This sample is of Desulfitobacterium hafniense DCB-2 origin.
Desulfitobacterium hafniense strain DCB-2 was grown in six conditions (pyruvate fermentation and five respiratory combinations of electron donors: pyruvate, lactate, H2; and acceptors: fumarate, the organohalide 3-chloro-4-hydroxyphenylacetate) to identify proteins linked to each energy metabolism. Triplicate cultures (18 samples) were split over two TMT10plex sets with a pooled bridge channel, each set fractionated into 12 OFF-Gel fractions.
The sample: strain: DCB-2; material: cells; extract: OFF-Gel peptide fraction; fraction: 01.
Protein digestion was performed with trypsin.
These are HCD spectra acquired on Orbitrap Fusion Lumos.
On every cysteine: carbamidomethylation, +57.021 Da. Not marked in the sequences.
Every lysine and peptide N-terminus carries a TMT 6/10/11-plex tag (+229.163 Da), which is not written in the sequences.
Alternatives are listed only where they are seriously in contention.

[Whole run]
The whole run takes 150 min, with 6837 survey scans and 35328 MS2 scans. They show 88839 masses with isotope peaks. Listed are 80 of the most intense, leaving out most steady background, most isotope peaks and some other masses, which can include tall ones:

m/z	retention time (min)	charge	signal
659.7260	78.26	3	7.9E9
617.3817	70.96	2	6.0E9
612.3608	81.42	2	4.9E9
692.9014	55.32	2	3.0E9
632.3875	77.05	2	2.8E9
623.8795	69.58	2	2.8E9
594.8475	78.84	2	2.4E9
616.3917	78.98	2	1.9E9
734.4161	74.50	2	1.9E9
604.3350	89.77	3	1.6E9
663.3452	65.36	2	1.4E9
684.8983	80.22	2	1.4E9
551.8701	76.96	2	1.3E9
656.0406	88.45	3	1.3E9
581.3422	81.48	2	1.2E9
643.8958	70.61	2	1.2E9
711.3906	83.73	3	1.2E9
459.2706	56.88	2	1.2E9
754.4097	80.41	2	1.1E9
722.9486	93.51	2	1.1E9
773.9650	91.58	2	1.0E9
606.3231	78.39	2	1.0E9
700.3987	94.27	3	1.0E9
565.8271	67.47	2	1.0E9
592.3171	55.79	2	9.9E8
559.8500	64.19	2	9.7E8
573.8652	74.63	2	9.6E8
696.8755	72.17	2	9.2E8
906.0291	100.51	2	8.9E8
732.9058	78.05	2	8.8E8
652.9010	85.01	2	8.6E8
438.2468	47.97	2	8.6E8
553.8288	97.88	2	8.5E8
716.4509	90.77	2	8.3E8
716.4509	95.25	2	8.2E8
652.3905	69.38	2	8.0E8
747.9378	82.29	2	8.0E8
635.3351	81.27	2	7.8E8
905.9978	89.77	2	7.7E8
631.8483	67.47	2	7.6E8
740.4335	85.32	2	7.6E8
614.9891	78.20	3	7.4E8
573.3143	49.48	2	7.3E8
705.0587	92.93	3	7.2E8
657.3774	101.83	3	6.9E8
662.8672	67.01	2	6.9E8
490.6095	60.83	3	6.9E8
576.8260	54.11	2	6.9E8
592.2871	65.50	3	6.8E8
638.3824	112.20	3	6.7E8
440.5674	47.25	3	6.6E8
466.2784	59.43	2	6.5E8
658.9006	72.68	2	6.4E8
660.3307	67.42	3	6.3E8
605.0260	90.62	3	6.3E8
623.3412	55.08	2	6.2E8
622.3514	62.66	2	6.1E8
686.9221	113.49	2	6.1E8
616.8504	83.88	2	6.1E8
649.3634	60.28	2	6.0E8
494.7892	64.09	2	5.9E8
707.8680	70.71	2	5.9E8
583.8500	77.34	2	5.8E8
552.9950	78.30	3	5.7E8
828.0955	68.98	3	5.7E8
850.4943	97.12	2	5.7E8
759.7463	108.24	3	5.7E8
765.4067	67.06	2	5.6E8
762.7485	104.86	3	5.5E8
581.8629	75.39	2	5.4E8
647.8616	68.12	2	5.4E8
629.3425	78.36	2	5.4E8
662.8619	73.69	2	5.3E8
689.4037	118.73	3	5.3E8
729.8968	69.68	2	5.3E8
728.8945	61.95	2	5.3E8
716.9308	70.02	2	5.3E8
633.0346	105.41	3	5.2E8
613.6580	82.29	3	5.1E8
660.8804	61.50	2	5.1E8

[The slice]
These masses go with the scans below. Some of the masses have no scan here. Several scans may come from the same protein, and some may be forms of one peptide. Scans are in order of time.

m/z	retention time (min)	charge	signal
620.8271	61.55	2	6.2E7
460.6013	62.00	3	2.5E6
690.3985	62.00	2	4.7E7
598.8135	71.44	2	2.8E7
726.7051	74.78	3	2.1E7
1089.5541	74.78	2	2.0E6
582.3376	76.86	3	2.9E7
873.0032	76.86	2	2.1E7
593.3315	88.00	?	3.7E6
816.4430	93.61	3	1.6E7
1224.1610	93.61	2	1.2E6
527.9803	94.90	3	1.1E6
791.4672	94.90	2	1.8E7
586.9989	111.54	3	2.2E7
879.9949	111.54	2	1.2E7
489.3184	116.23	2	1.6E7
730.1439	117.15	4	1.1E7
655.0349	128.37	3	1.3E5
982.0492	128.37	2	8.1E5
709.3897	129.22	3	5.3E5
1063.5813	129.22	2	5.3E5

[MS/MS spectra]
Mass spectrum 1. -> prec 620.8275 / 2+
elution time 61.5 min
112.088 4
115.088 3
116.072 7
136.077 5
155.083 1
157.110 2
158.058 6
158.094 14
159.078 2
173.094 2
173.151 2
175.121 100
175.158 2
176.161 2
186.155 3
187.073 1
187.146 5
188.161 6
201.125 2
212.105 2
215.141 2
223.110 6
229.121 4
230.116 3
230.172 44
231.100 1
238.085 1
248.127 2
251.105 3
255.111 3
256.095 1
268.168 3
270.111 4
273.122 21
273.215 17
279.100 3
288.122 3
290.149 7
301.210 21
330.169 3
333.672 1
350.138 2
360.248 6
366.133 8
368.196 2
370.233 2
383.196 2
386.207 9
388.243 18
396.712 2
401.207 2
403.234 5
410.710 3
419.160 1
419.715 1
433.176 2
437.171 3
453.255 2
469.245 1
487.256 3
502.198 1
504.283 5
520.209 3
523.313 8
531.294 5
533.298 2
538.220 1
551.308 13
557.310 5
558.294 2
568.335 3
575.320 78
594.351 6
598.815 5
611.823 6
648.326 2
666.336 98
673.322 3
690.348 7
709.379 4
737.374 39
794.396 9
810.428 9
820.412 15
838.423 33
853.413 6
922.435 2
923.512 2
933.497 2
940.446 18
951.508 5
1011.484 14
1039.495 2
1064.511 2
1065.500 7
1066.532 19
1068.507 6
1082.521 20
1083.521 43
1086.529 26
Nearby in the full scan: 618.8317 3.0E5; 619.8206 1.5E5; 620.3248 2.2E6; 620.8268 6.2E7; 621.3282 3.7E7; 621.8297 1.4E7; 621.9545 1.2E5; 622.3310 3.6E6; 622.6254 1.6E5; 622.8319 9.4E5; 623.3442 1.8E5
Likeliest peptide: ASYDATLDR - 99%
Peak identities:
112.088: R-NH3 immonium
136.077: Y immonium
155.083: int AT-H2O
157.110: y1-H2O
158.094: y1-NH3
159.078: int DA-CO
173.094: int AT
175.121: y1
187.073: int DA
187.146: int TL-CO
201.125: int LD-CO
215.141: int TL
223.110: int SY-CO
229.121: int LD
230.172: whole tag
251.105: int SY
270.111: int DAT-H2O
273.122: y2-NH3
273.215: a1
279.100: int YD
288.122: int DAT
290.149: y2
301.210: b1
330.169: int TLD
350.138: int YDA
360.248: a2
366.133: int SYD
370.233: b2-H2O
386.207: y3-NH3
388.243: b2
401.207: int DATL
403.234: y3
437.171: int SYDA
487.256: y4-NH3
504.283: y4
523.313: a3
533.298: b3-H2O
551.308: b3
557.310: y5-H2O
558.294: y5-NH3
575.320: y5
611.823: precursor-H2O^2
648.326: b4-H2O
666.336: b4
673.322: y6-NH3
690.348: y6
709.379: a5
737.374: b5
810.428: a6
820.412: b6-H2O
838.423: b6
853.413: y7
922.435: y8-H2O
923.512: a7
933.497: b7-H2O
940.446: y8
951.508: b7
1066.532: b8

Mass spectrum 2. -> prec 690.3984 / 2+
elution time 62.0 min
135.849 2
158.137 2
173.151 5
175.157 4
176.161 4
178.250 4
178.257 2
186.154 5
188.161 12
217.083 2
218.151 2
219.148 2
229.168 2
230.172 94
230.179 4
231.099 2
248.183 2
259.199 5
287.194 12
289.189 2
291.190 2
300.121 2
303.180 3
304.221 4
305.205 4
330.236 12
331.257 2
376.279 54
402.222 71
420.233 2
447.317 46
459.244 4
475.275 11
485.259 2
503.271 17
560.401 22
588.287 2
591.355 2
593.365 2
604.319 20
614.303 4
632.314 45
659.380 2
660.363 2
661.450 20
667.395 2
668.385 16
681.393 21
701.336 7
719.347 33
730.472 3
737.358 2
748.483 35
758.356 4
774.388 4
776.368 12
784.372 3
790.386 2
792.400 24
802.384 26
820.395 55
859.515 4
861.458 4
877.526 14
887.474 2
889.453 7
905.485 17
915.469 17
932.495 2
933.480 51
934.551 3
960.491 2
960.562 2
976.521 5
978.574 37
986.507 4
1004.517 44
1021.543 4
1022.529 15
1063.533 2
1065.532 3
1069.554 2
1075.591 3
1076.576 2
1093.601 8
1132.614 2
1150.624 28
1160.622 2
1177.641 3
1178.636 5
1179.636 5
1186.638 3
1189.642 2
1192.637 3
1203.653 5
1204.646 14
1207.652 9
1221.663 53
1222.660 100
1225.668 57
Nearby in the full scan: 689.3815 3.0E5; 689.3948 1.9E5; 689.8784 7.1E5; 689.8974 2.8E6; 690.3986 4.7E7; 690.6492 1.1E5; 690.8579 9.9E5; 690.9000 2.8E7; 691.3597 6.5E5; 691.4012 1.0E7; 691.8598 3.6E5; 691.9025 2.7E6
Likeliest peptide: GDTESTLAK - 99%
Peak identities:
217.083: int DT
230.172: whole tag
231.099: int TE
259.199: a1
287.194: b1
376.279: y1
402.222: b2
447.317: y2
475.275: a3
485.259: b3-H2O
503.271: b3
560.401: y3
604.319: a4
614.303: b4-H2O
632.314: b4
661.450: y4
681.393: precursor-H2O^2
701.336: b5-H2O
719.347: b5
730.472: y5-H2O
748.483: y5
792.400: a6
802.384: b6-H2O
820.395: b6
859.515: y6-H2O
877.526: y6
905.485: a7
915.469: b7-H2O
933.480: b7
960.562: y7-H2O
976.521: a8
978.574: y7
986.507: b8-H2O
1004.517: b8
1075.591: y8-H2O
1076.576: y8-NH3
1093.601: y8

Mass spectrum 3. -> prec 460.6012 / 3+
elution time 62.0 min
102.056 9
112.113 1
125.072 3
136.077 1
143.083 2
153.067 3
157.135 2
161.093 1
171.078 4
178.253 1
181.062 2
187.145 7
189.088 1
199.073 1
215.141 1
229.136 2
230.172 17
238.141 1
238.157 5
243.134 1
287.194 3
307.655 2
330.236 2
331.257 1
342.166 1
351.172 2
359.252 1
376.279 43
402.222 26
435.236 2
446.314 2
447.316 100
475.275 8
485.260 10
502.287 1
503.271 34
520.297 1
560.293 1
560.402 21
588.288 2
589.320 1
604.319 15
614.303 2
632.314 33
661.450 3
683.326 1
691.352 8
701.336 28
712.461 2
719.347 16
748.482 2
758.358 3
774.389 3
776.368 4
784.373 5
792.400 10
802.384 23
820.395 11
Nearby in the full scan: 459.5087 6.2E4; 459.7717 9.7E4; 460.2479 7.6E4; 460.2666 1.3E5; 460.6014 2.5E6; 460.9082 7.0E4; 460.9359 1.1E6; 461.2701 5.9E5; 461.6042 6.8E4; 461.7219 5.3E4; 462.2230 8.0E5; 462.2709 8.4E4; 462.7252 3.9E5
Same neutral mass as scan 2, in a different charge state and at about the same time. Shared peaks include scan 2's b4, b5, b6, y1, y2, y3, y4 and y5.
Likeliest peptide: GDTESTLAK - 99%
Peak identities:
102.056: E immonium
161.093: int ST-CO
171.078: int ST-H2O
187.145: int TL-CO
189.088: int ST
215.141: int TL
230.172: whole tag
287.194: b1
359.252: y1-NH3
376.279: y1
402.222: b2
447.316: y2
475.275: a3
485.260: b3-H2O
503.271: b3
560.402: y3
604.319: a4
614.303: b4-H2O
632.314: b4
661.450: y4
691.352: a5
701.336: b5-H2O
719.347: b5
748.482: y5
792.400: a6
802.384: b6-H2O
820.395: b6

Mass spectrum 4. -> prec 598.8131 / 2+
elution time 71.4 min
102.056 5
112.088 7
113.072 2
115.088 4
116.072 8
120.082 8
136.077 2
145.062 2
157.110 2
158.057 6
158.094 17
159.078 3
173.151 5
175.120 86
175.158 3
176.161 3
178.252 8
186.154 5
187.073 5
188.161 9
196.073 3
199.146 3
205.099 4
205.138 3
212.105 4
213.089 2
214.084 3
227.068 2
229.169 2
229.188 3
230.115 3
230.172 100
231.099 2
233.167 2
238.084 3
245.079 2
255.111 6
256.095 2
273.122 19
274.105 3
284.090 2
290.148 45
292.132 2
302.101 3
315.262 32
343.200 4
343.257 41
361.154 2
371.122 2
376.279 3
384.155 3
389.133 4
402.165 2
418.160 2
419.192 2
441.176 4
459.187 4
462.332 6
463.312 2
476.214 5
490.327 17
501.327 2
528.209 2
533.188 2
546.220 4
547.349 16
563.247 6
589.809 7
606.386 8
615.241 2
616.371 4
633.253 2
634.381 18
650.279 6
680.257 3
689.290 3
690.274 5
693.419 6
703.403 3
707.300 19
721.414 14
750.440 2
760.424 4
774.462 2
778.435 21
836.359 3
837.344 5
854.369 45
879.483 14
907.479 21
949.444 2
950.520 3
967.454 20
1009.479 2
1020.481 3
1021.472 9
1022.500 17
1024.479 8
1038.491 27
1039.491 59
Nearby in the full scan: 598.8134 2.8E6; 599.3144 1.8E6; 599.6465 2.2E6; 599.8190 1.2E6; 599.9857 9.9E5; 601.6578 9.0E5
Likeliest peptide: LFGSSGEDR - 99%
Peak identities:
102.056: E immonium
112.088: R-NH3 immonium
120.082: F immonium
145.062: int GS
157.110: y1-H2O
158.094: y1-NH3
159.078: int GE-CO
175.120: y1
187.073: int GE
205.099: int FG
227.068: int ED-H2O
230.172: whole tag
245.079: int ED
256.095: int SGE-H2O
273.122: y2-NH3
274.105: int SGE
284.090: int GED-H2O
290.148: y2
292.132: int FGS
302.101: int GED
315.262: a1
343.257: b1
389.133: int SGED
402.165: y3-NH3
419.192: y3
459.187: y4-NH3
462.332: a2
476.214: y4
490.327: b2
546.220: y5-NH3
547.349: b3
563.247: y5
589.809: precursor-H2O^2
606.386: a4
616.371: b4-H2O
633.253: y6-NH3
634.381: b4
650.279: y6
689.290: y7-H2O
690.274: y7-NH3
693.419: a5
703.403: b5-H2O
707.300: y7
721.414: b5
750.440: a6
760.424: b6-H2O
778.435: b6
836.359: y8-H2O
837.344: y8-NH3
854.369: y8
879.483: a7
907.479: b7
1022.500: b8

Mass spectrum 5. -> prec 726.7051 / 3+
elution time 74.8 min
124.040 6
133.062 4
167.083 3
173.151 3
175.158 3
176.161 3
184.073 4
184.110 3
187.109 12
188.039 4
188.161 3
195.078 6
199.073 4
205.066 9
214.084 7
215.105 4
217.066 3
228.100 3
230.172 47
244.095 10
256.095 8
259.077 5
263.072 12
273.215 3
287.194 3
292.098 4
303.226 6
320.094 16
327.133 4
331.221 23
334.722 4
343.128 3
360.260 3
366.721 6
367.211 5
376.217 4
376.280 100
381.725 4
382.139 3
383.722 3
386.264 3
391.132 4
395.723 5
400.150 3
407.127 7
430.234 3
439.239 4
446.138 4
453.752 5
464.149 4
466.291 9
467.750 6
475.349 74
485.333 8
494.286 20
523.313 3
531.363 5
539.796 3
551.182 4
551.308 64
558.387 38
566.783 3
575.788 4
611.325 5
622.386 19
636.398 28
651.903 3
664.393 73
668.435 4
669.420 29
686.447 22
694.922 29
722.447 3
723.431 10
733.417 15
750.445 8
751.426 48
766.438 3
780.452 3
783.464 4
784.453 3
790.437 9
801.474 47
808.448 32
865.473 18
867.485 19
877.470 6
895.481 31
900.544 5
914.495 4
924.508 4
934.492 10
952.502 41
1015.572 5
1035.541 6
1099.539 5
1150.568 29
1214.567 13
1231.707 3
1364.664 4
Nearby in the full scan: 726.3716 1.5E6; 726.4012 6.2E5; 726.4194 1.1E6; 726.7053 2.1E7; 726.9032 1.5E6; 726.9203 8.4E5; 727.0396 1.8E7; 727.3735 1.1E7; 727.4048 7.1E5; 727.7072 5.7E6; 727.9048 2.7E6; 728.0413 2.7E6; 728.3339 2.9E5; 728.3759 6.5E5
Likeliest peptide: TYGLSGSGM(+15.99)DVDQM(+15.99)VK - 99%
Peak identities:
187.109: int DV-CO
205.066: int GM(+15.99)
215.105: int DV
230.172: whole tag
244.095: int DQ
263.072: int M(+15.99)D
292.098: int SGM(+15.99)
303.226: a1
320.094: int GM(+15.99)D
331.221: b1
367.211: y4-NH3^2
376.280: y1
391.132: int DQM(+15.99)
407.127: int SGM(+15.99)D
466.291: a2
475.349: y2
494.286: b2
523.313: a3
551.308: b3
558.387: y3-CH4SO
622.386: y3
636.398: a4
664.393: b4
686.447: y4-CH4SO
723.431: a5
733.417: b5-H2O
750.445: y4
751.426: b5
780.452: a6
790.437: b6-H2O
801.474: y5-CH4SO
808.448: b6
865.473: y5
867.485: a7
877.470: b7-H2O
895.481: b7
900.544: y6-CH4SO
924.508: a8
934.492: b8-H2O
952.502: b8
1015.572: y7-CH4SO
1035.541: b9-CH4SO
1099.539: b9
1150.568: b10-CH4SO
1214.567: b10
1364.664: b12-CH4SO

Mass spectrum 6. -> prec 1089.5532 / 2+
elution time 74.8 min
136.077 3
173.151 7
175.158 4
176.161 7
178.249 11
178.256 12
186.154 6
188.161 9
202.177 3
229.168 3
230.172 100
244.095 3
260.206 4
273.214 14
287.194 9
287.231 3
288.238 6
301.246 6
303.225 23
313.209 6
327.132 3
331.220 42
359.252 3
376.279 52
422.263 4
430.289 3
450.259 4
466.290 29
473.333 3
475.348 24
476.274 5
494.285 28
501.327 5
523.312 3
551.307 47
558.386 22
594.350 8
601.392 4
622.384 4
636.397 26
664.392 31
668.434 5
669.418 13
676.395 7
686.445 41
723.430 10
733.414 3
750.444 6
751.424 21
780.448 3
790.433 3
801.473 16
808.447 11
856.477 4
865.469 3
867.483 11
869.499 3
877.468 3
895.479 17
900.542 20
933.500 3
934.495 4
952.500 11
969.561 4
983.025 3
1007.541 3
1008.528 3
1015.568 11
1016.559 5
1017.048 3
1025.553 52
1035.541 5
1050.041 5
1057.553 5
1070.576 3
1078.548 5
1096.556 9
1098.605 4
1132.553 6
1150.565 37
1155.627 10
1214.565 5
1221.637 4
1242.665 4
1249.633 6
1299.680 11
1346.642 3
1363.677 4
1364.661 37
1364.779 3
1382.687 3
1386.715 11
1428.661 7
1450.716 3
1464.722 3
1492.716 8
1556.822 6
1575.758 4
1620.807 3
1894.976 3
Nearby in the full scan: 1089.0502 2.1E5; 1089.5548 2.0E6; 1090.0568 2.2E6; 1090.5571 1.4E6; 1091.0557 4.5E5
The same neutral mass as scan 5, in a different charge state and at about the same time. Shared peaks include scan 5's b7, b8, b10, y1, y2, y3, y4 and y5.
Likeliest peptide: TYGLSGSGM(+15.99)DVDQM(+15.99)VK - 99%
Peak identities:
136.077: Y immonium
230.172: whole tag
303.225: a1
331.220: b1
359.252: y1-NH3
376.279: y1
466.290: a2
475.348: y2
476.274: b2-H2O
494.285: b2
523.312: a3
551.307: b3
558.386: y3-CH4SO
622.384: y3
636.397: a4
664.392: b4
686.445: y4-CH4SO
723.430: a5
733.414: b5-H2O
750.444: y4
751.424: b5
780.448: a6
790.433: b6-H2O
801.473: y5-CH4SO
808.447: b6
865.469: y5
867.483: a7
877.468: b7-H2O
895.479: b7
900.542: y6-CH4SO
934.495: b8-H2O
952.500: b8
1015.568: y7-CH4SO
1035.541: b9-CH4SO
1057.553: precursor-CH4SO^2
1150.565: b10-CH4SO
1214.565: b10
1249.633: b11-CH4SO
1363.677: y11-CH4SO
1364.661: b12-CH4SO
1428.661: b12
1450.716: y12-CH4SO
1492.716: b13-CH4SO

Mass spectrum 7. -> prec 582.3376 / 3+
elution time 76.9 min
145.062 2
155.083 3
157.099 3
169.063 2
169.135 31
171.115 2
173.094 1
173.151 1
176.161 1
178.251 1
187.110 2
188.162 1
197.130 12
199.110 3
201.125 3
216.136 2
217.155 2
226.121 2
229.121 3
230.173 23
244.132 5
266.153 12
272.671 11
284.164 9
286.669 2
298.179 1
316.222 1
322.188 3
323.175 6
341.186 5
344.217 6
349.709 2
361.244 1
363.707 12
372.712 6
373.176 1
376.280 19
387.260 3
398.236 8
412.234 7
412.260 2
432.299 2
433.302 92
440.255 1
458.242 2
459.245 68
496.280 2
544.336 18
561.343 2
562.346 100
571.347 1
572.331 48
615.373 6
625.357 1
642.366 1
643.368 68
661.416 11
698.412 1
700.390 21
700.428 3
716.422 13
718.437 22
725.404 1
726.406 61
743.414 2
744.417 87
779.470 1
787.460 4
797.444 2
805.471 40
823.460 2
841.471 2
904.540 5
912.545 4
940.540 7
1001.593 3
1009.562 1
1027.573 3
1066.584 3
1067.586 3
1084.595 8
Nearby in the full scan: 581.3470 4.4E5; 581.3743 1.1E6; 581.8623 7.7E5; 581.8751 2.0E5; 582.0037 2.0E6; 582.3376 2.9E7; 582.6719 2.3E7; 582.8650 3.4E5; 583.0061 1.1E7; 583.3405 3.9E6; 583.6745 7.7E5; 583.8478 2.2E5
Likeliest peptide: NDIATPVSGVEGK - 99%
Peak identities:
145.062: int SG
155.083: int AT-H2O
157.099: int GV
169.135: int PV-CO
171.115: int TP-CO
173.094: int AT
187.110: int VS
197.130: int PV
199.110: int TP
201.125: int DI-CO
217.155: y2^2
226.121: int VSG-H2O
229.121: int DI
230.173: whole tag
244.132: int VSG
266.153: int PVS-H2O
272.671: y3-H2O^2
284.164: int PVS
298.179: int TPV
316.222: a1
341.186: int PVSG
344.217: b1
373.176: int SGVE
376.280: y1
433.302: y2
440.255: int PVSGV
459.245: b2
544.336: a3
562.346: y3
572.331: b3
615.373: a4
625.357: b4-H2O
643.368: b4
661.416: y4
700.428: y5-H2O
716.422: a5
718.437: y5
726.406: b5-H2O
744.417: b5
787.460: y6-H2O
805.471: y6
823.460: b6-H2O
841.471: b6
904.540: y7
912.545: a7
940.540: b7
1001.593: y8
1009.562: b8-H2O
1027.573: b8
1066.584: b9-H2O
1067.586: b9-H2O+i
1084.595: b9

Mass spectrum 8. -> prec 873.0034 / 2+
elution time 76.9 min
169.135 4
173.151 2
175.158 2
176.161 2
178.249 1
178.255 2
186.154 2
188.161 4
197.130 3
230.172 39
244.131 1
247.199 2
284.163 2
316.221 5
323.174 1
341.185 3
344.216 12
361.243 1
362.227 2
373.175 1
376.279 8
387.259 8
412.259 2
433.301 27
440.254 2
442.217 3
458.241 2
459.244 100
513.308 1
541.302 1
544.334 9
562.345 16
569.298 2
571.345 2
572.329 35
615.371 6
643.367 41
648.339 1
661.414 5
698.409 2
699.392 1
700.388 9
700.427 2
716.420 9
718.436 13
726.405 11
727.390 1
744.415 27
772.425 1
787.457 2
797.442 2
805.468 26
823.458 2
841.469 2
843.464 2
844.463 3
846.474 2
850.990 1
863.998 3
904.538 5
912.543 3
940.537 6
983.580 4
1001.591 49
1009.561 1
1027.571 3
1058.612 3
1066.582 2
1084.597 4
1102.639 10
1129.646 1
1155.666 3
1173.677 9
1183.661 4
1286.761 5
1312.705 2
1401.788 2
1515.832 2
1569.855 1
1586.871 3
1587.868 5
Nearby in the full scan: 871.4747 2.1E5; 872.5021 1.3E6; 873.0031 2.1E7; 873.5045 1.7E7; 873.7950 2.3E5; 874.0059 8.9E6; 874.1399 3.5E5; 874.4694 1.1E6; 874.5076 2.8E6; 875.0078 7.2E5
The same neutral mass as scan 7, in a different charge state and at about the same time. Shared peaks include scan 7's y1, y2, y3, y4, y5, y6, y7 and y8.
Likeliest peptide: NDIATPVSGVEGK - 99%
Peak identities:
169.135: int PV-CO
197.130: int PV
230.172: whole tag
244.131: int VSG
284.163: int PVS
316.221: a1
341.185: int PVSG
344.216: b1
373.175: int SGVE
376.279: y1
433.301: y2
440.254: int PVSGV
442.217: b2-NH3
459.244: b2
544.334: a3
562.345: y3
569.298: int PVSGVE
572.329: b3
615.371: a4
643.367: b4
661.414: y4
700.427: y5-H2O
716.420: a5
718.436: y5
726.405: b5-H2O
727.390: b5-NH3
744.415: b5
787.457: y6-H2O
805.468: y6
823.458: b6-H2O
841.469: b6
863.998: precursor-H2O^2
904.538: y7
912.543: a7
940.537: b7
983.580: y8-H2O
1001.591: y8
1009.561: b8-H2O
1027.571: b8
1066.582: b9-H2O
1084.597: b9
1102.639: y9
1155.666: y10-H2O
1173.677: y10
1183.661: b10
1286.761: y11
1312.705: b11
1401.788: y12

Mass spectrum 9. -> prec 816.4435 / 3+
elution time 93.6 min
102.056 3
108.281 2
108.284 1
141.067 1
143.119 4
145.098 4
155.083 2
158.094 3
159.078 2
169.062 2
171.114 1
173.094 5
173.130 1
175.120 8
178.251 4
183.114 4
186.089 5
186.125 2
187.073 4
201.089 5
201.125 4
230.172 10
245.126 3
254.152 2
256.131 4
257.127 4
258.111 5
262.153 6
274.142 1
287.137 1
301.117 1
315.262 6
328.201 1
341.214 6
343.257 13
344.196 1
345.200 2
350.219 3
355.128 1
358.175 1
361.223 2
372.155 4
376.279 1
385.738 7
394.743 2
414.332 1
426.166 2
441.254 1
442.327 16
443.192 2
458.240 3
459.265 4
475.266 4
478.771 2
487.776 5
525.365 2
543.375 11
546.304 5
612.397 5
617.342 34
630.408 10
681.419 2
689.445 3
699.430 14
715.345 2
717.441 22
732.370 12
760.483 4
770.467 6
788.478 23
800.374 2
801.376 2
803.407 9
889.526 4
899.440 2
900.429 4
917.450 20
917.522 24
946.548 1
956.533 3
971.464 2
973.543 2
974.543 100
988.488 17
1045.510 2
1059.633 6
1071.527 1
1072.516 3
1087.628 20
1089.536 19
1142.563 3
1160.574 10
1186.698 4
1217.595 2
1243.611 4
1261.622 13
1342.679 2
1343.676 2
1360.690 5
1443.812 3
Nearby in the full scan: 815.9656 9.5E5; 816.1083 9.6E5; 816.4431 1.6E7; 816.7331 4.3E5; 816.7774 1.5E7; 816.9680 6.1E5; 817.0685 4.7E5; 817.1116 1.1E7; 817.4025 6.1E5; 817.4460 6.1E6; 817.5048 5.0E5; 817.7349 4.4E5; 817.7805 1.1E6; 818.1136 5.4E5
Likeliest peptide: IVTSSAEGIVTATANADAANVSR - 99%
Peak identities:
102.056: E immonium
141.067: int SA-H2O
143.119: int GI-CO
145.098: int TA-CO
155.083: int TA-H2O
158.094: y1-NH3
159.078: int SA
169.062: int EG-H2O
171.114: int GI
173.094: int TA
173.130: int VT-CO
175.120: y1
183.114: int VT-H2O
186.089: int AN
187.073: int EG
201.089: int AE
201.125: int VT
230.172: whole tag
245.126: y2-NH3
256.131: int TAT-H2O
257.127: int ANA
258.111: int AEG
262.153: y2
274.142: int TAT
287.137: int TAN
301.117: int NAD
315.262: a1
343.257: b1
344.196: y3-NH3
358.175: y7-NH3^2
361.223: y3
372.155: int ANAD
414.332: a2
442.327: b2
458.240: y4-NH3
475.266: y4
525.365: b3-H2O
543.375: b3
546.304: y5
612.397: b4-H2O
617.342: y6
630.408: b4
689.445: a5
699.430: b5-H2O
715.345: y7-NH3
717.441: b5
732.370: y7
760.483: a6
770.467: b6-H2O
788.478: b6
803.407: y8
889.526: a7
899.440: y9-H2O
900.429: y9-NH3
917.450: y9
917.522: b7
946.548: a8
956.533: b8-H2O
971.464: y10-NH3
974.543: b8
988.488: y10
1059.633: a9
1071.527: y11-H2O
1072.516: y11-NH3
1087.628: b9
1089.536: y11
1142.563: y12-H2O
1160.574: y12
1186.698: b10
1243.611: y13-H2O
1261.622: y13
1342.679: y14-H2O
1343.676: y14-NH3
1360.690: y14

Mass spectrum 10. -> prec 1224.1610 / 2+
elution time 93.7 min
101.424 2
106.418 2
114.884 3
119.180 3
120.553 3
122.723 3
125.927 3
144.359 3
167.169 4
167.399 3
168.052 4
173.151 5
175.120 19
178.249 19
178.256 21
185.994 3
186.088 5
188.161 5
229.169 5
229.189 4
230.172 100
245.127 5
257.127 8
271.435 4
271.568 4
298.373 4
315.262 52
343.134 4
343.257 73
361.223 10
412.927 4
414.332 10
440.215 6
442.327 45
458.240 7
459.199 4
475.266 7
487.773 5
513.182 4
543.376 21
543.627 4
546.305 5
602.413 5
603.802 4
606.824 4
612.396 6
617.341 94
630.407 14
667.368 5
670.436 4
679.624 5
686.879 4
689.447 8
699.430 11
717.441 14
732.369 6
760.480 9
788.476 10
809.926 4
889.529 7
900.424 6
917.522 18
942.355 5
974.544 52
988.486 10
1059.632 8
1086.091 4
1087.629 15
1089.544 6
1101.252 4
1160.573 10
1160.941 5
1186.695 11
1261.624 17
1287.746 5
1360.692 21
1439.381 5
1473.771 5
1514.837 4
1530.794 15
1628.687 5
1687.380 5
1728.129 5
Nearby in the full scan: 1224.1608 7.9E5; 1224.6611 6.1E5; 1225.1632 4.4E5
The same neutral mass as scan 9, in a different charge state and at about the same time. Recurring here: that scan's y5, y6, y7, y10, y11, y12, y13 and y14.
Likeliest peptide: IVTSSAEGIVTATANADAANVSR - 99%
Peak identities:
175.120: y1
186.088: int AN
230.172: whole tag
245.127: y2-NH3
257.127: int ANA
315.262: a1
343.257: b1
361.223: y3
414.332: a2
442.327: b2
458.240: y4-NH3
475.266: y4
543.376: b3
546.305: y5
602.413: a4
612.396: b4-H2O
617.341: y6
630.407: b4
689.447: a5
699.430: b5-H2O
717.441: b5
732.369: y7
760.480: a6
788.476: b6
889.529: a7
900.424: y9-NH3
917.522: b7
974.544: b8
988.486: y10
1059.632: a9
1087.629: b9
1089.544: y11
1160.573: y12
1186.695: b10
1261.624: y13
1287.746: b11
1360.692: y14
1473.771: y15
1530.794: y16

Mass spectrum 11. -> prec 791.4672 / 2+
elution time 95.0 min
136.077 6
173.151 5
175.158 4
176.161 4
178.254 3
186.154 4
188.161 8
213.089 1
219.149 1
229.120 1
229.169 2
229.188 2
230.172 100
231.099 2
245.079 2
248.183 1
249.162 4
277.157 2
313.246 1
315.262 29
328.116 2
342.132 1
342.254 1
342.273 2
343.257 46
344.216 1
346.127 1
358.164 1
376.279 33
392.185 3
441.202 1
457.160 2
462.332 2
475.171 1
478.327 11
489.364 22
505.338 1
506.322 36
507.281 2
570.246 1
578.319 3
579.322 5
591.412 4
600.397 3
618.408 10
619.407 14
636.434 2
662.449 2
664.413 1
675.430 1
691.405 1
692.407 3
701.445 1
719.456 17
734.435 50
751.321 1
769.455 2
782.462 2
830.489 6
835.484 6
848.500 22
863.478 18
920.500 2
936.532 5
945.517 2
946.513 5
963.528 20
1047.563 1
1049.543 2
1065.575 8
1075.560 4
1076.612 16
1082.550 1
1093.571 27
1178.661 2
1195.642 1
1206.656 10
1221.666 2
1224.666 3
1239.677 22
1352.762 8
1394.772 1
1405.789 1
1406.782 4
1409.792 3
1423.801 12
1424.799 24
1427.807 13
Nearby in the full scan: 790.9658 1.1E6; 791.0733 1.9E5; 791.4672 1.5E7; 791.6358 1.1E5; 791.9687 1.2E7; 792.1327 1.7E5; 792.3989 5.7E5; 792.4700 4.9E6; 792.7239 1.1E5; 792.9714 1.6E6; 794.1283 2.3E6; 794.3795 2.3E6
Likeliest peptide: LYLDETELK - 99%
Peak identities:
136.077: Y immonium
213.089: int ET-H2O
229.120: int LD
230.172: whole tag
231.099: int ET
245.079: int DE
249.162: int YL-CO
277.157: int YL
315.262: a1
328.116: int DET-H2O
343.257: b1
346.127: int DET
358.164: int LDE
376.279: y1
392.185: int YLD
475.171: int DETE
478.327: a2
489.364: y2
506.322: b2
591.412: a3
600.397: y3-H2O
618.408: y3
619.407: b3
701.445: y4-H2O
719.456: y4
734.435: b4
782.462: precursor-H2O^2
830.489: y5-H2O
835.484: a5
848.500: y5
863.478: b5
945.517: y6-H2O
946.513: b6-H2O
963.528: y6
1065.575: a7
1075.560: b7-H2O
1076.612: y7
1093.571: b7
1178.661: a8
1206.656: b8
1221.666: y8-H2O
1239.677: y8

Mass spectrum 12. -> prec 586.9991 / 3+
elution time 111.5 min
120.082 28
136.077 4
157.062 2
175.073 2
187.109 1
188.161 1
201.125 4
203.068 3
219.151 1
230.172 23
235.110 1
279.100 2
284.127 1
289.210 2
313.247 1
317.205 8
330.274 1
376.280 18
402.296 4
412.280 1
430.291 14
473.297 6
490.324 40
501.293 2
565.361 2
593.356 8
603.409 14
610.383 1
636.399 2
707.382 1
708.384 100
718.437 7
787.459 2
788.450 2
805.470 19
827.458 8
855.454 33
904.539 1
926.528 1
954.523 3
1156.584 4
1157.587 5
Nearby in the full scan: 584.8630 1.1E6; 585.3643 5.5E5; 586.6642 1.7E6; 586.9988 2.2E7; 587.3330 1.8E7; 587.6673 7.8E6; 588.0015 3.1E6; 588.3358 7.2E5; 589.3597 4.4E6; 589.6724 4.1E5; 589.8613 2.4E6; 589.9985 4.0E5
Likeliest peptide: SIYDFVSDLNK - 99%
Peak identities:
120.082: F immonium
136.077: Y immonium
175.073: int SD-CO
187.109: int VS
203.068: int SD
230.172: whole tag
279.100: int YD
289.210: a1
317.205: b1
376.280: y1
402.296: a2
412.280: b2-H2O
430.291: b2
473.297: y2-NH3
490.324: y2
565.361: a3
593.356: b3
603.409: y3
708.384: b4
718.437: y4
787.459: y5-H2O
788.450: y5-NH3
805.470: y5
827.458: a5
855.454: b5
904.539: y6
926.528: a6
954.523: b6
1156.584: b8
1157.587: b8+i

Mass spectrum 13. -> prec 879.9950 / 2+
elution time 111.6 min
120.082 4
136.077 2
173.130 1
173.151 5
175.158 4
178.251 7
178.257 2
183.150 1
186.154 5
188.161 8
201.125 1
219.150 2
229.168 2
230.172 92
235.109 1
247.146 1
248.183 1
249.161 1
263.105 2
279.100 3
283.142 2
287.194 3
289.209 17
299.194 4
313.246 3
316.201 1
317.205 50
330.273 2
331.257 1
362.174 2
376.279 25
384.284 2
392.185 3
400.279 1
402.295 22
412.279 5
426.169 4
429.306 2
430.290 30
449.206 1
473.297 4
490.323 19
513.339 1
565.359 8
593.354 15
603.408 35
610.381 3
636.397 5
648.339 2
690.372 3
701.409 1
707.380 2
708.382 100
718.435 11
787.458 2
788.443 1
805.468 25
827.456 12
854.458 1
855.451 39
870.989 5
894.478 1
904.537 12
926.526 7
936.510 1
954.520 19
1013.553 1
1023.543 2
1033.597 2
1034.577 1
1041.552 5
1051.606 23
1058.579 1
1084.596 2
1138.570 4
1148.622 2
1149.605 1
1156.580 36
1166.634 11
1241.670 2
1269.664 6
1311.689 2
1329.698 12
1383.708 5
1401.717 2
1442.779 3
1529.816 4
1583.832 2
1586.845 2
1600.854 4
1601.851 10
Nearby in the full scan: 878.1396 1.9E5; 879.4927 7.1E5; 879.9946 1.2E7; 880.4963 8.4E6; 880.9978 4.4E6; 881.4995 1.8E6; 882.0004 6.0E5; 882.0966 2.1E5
The same neutral mass as scan 12, at another charge and at about the same time. The peaks in common include scan 12's b6, b8, y1, y2, y3, y4, y5 and y6.
Likeliest peptide: SIYDFVSDLNK - 99%
Peak identities:
120.082: F immonium
136.077: Y immonium
219.150: int FV-CO
230.172: whole tag
235.109: int DF-CO
247.146: int FV
263.105: int DF
279.100: int YD
289.209: a1
317.205: b1
362.174: int DFV
376.279: y1
392.185: int IYD
402.295: a2
412.279: b2-H2O
426.169: int YDF
430.290: b2
449.206: int DFVS
473.297: y2-NH3
490.323: y2
565.359: a3
593.354: b3
603.408: y3
690.372: b4-H2O
701.409: y4-NH3
708.382: b4
718.435: y4
787.458: y5-H2O
788.443: y5-NH3
805.468: y5
827.456: a5
855.451: b5
870.989: precursor-H2O^2
904.537: y6
926.526: a6
936.510: b6-H2O
954.520: b6
1013.553: a7
1023.543: b7-H2O
1033.597: y7-H2O
1034.577: y7-NH3
1041.552: b7
1051.606: y7
1138.570: b8-H2O
1148.622: y8-H2O
1149.605: y8-NH3
1156.580: b8
1166.634: y8
1241.670: a9
1269.664: b9
1311.689: y9-H2O
1329.698: y9
1383.708: b10
1442.779: y10

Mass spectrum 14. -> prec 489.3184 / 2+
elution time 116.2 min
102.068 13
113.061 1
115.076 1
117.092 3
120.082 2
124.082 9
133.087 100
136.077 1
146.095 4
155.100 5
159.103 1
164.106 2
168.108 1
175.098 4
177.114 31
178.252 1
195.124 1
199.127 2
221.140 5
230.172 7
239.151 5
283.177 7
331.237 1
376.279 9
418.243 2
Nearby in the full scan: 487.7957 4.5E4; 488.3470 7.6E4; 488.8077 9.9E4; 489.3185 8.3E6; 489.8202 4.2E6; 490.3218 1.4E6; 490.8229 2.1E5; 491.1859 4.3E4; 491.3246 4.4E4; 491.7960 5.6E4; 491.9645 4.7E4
Likeliest peptide: unassigned

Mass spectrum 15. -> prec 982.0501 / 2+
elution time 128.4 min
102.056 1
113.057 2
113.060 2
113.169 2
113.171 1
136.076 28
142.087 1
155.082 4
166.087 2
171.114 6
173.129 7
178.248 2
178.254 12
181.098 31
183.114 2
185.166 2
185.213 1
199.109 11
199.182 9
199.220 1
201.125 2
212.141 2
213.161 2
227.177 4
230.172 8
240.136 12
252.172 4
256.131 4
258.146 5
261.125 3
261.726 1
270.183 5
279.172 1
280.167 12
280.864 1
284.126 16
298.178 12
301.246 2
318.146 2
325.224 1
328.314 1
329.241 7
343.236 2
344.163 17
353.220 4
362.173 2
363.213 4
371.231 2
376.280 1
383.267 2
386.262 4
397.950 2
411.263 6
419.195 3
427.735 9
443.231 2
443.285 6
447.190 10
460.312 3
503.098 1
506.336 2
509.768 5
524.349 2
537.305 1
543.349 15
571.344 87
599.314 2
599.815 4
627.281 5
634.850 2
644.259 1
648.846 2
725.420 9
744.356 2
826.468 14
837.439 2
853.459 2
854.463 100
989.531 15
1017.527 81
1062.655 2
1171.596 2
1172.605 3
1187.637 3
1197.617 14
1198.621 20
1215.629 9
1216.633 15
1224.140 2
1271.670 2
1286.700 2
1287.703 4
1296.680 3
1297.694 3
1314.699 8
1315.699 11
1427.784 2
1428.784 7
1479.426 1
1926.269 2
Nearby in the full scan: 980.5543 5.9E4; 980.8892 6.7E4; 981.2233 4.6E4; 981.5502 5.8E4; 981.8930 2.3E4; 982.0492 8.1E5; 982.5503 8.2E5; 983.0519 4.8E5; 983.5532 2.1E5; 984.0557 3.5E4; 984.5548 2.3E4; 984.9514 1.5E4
Likeliest peptide: VGGQPGEYPTVLIGSIF - 99%
Peak identities:
102.056: E immonium
136.076: Y immonium
155.082: int PG
166.087: y1
171.114: int IG
173.129: int TV-CO
181.098: int PT-H2O
183.114: int TV-H2O
185.166: int VL-CO
199.109: int PT
199.182: int LI-CO
201.125: int TV
213.161: int VL
227.177: int LI
230.172: whole tag
240.136: int IGS-H2O
258.146: int IGS
261.125: int YP
279.172: y2
280.167: int PTV-H2O
284.126: int PGE
298.178: int PTV
301.246: a1
329.241: b1
344.163: int YPT-H2O
362.173: int YPT
371.231: int LIGS
383.267: int VLIG
386.262: b2
411.263: int PTVL
443.285: b3
447.190: int PGEY
524.349: int PTVLI
543.349: a4
571.344: b4
725.420: b6
826.468: a7
837.439: b7-NH3
854.463: b7
989.531: a8
1017.527: b8
1187.637: a10
1197.617: b10-H2O
1198.621: b10-H2O+i
1215.629: b10
1286.700: a11
1296.680: b11-H2O
1297.694: b11-H2O+i
1314.699: b11
1315.699: b11+i
1427.784: b12

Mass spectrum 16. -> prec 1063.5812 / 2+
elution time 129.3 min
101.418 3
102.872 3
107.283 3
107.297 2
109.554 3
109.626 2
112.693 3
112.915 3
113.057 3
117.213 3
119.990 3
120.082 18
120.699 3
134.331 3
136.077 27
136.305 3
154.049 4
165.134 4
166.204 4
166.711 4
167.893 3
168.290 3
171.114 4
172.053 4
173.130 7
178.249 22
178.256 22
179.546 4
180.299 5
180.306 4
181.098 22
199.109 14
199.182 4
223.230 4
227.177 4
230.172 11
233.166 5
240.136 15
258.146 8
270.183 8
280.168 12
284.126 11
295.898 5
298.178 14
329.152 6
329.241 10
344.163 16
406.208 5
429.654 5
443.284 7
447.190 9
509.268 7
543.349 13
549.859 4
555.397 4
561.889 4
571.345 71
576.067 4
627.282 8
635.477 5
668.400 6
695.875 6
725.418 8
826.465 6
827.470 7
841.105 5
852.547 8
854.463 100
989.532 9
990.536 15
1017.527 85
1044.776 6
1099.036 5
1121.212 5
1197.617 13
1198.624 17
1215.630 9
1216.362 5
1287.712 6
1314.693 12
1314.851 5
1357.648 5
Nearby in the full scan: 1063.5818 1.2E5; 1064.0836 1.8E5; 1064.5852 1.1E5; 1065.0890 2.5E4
Against scan 15, this peptide measures about 163.06 Da heavier. Recurring here: scan 15's b1, b3, b4, b6, b7, b8, b10 and b11. Shifted by that mass: scan 15's y1 to 329.152 (y2 here).
Likeliest peptide: VGGQPGEYPTVLIGSIFY - 99%
Peak identities:
120.082: F immonium
136.077: Y immonium
171.114: int IG
181.098: int PT-H2O
199.109: int PT
199.182: int LI-CO
227.177: int LI
230.172: whole tag
240.136: int IGS-H2O
258.146: int IGS
280.168: int PTV-H2O
284.126: int PGE
298.178: int PTV
329.152: y2
329.241: b1
443.284: b3
447.190: int PGEY
543.349: a4
571.345: b4
668.400: b5
725.418: b6
826.465: a7
854.463: b7
989.532: a8
1017.527: b8
1197.617: b10-H2O
1198.624: b10-H2O+i
1215.630: b10
1314.693: b11

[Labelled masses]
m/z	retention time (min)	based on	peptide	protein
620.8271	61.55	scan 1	ASYDATLDR	Flagellar hook-associated protein 2 (B8FTT2)
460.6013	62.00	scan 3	GDTESTLAK	Flagellar hook-associated protein 2 (B8FTT2)
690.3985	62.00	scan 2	GDTESTLAK	Flagellar hook-associated protein 2 (B8FTT2)
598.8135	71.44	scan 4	LFGSSGEDR	Flagellar hook-associated protein 2 (B8FTT2)
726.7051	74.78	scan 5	TYGLSGSGM(+15.99)DVDQM(+15.99)VK	Flagellar hook-associated protein 2 (B8FTT2)
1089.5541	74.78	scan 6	TYGLSGSGM(+15.99)DVDQM(+15.99)VK	Flagellar hook-associated protein 2 (B8FTT2)
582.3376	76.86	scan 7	NDIATPVSGVEGK	Flagellar hook-associated protein 2 (B8FTT2)
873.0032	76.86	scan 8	NDIATPVSGVEGK	Flagellar hook-associated protein 2 (B8FTT2)
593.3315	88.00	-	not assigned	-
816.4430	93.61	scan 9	IVTSSAEGIVTATANADAANVSR	Flagellar hook-associated protein 2 (B8FTT2)
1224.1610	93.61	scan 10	IVTSSAEGIVTATANADAANVSR	Flagellar hook-associated protein 2 (B8FTT2)
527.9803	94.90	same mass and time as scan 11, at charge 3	LYLDETELK	Flagellar hook-associated protein 2 (B8FTT2)
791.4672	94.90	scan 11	LYLDETELK	Flagellar hook-associated protein 2 (B8FTT2)
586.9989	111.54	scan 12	SIYDFVSDLNK	Flagellar hook-associated protein 2 (B8FTT2)
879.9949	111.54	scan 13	SIYDFVSDLNK	Flagellar hook-associated protein 2 (B8FTT2)
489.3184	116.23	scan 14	not assigned	-
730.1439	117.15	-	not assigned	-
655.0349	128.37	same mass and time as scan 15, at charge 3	VGGQPGEYPTVLIGSIF	mtgA
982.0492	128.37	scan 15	VGGQPGEYPTVLIGSIF	mtgA
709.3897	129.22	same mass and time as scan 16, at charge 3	VGGQPGEYPTVLIGSIFY	mtgA
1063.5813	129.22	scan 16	VGGQPGEYPTVLIGSIFY	mtgA

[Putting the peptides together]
- Scans 1, 2, 3, 4, 5, 6, 7, 8, 9, 10, 11, 12 and 13: 8 peptides of Flagellar hook-associated protein 2 (Dhaf_4166, B8FTT2). These scans cover residues 5-20, 75-97, 157-167, 174-182, 356-368, 389-397, 410-418 and 450-458 of its 510 residues.
- Scans 15 and 16: 2 peptides of [methyl-Co(III) glycine betaine-specific corrinoid protein]--tetrahydrofolate methyltransferase (mtgA, Q24SP6). These scans cover residues 18-35 of its 306 residues.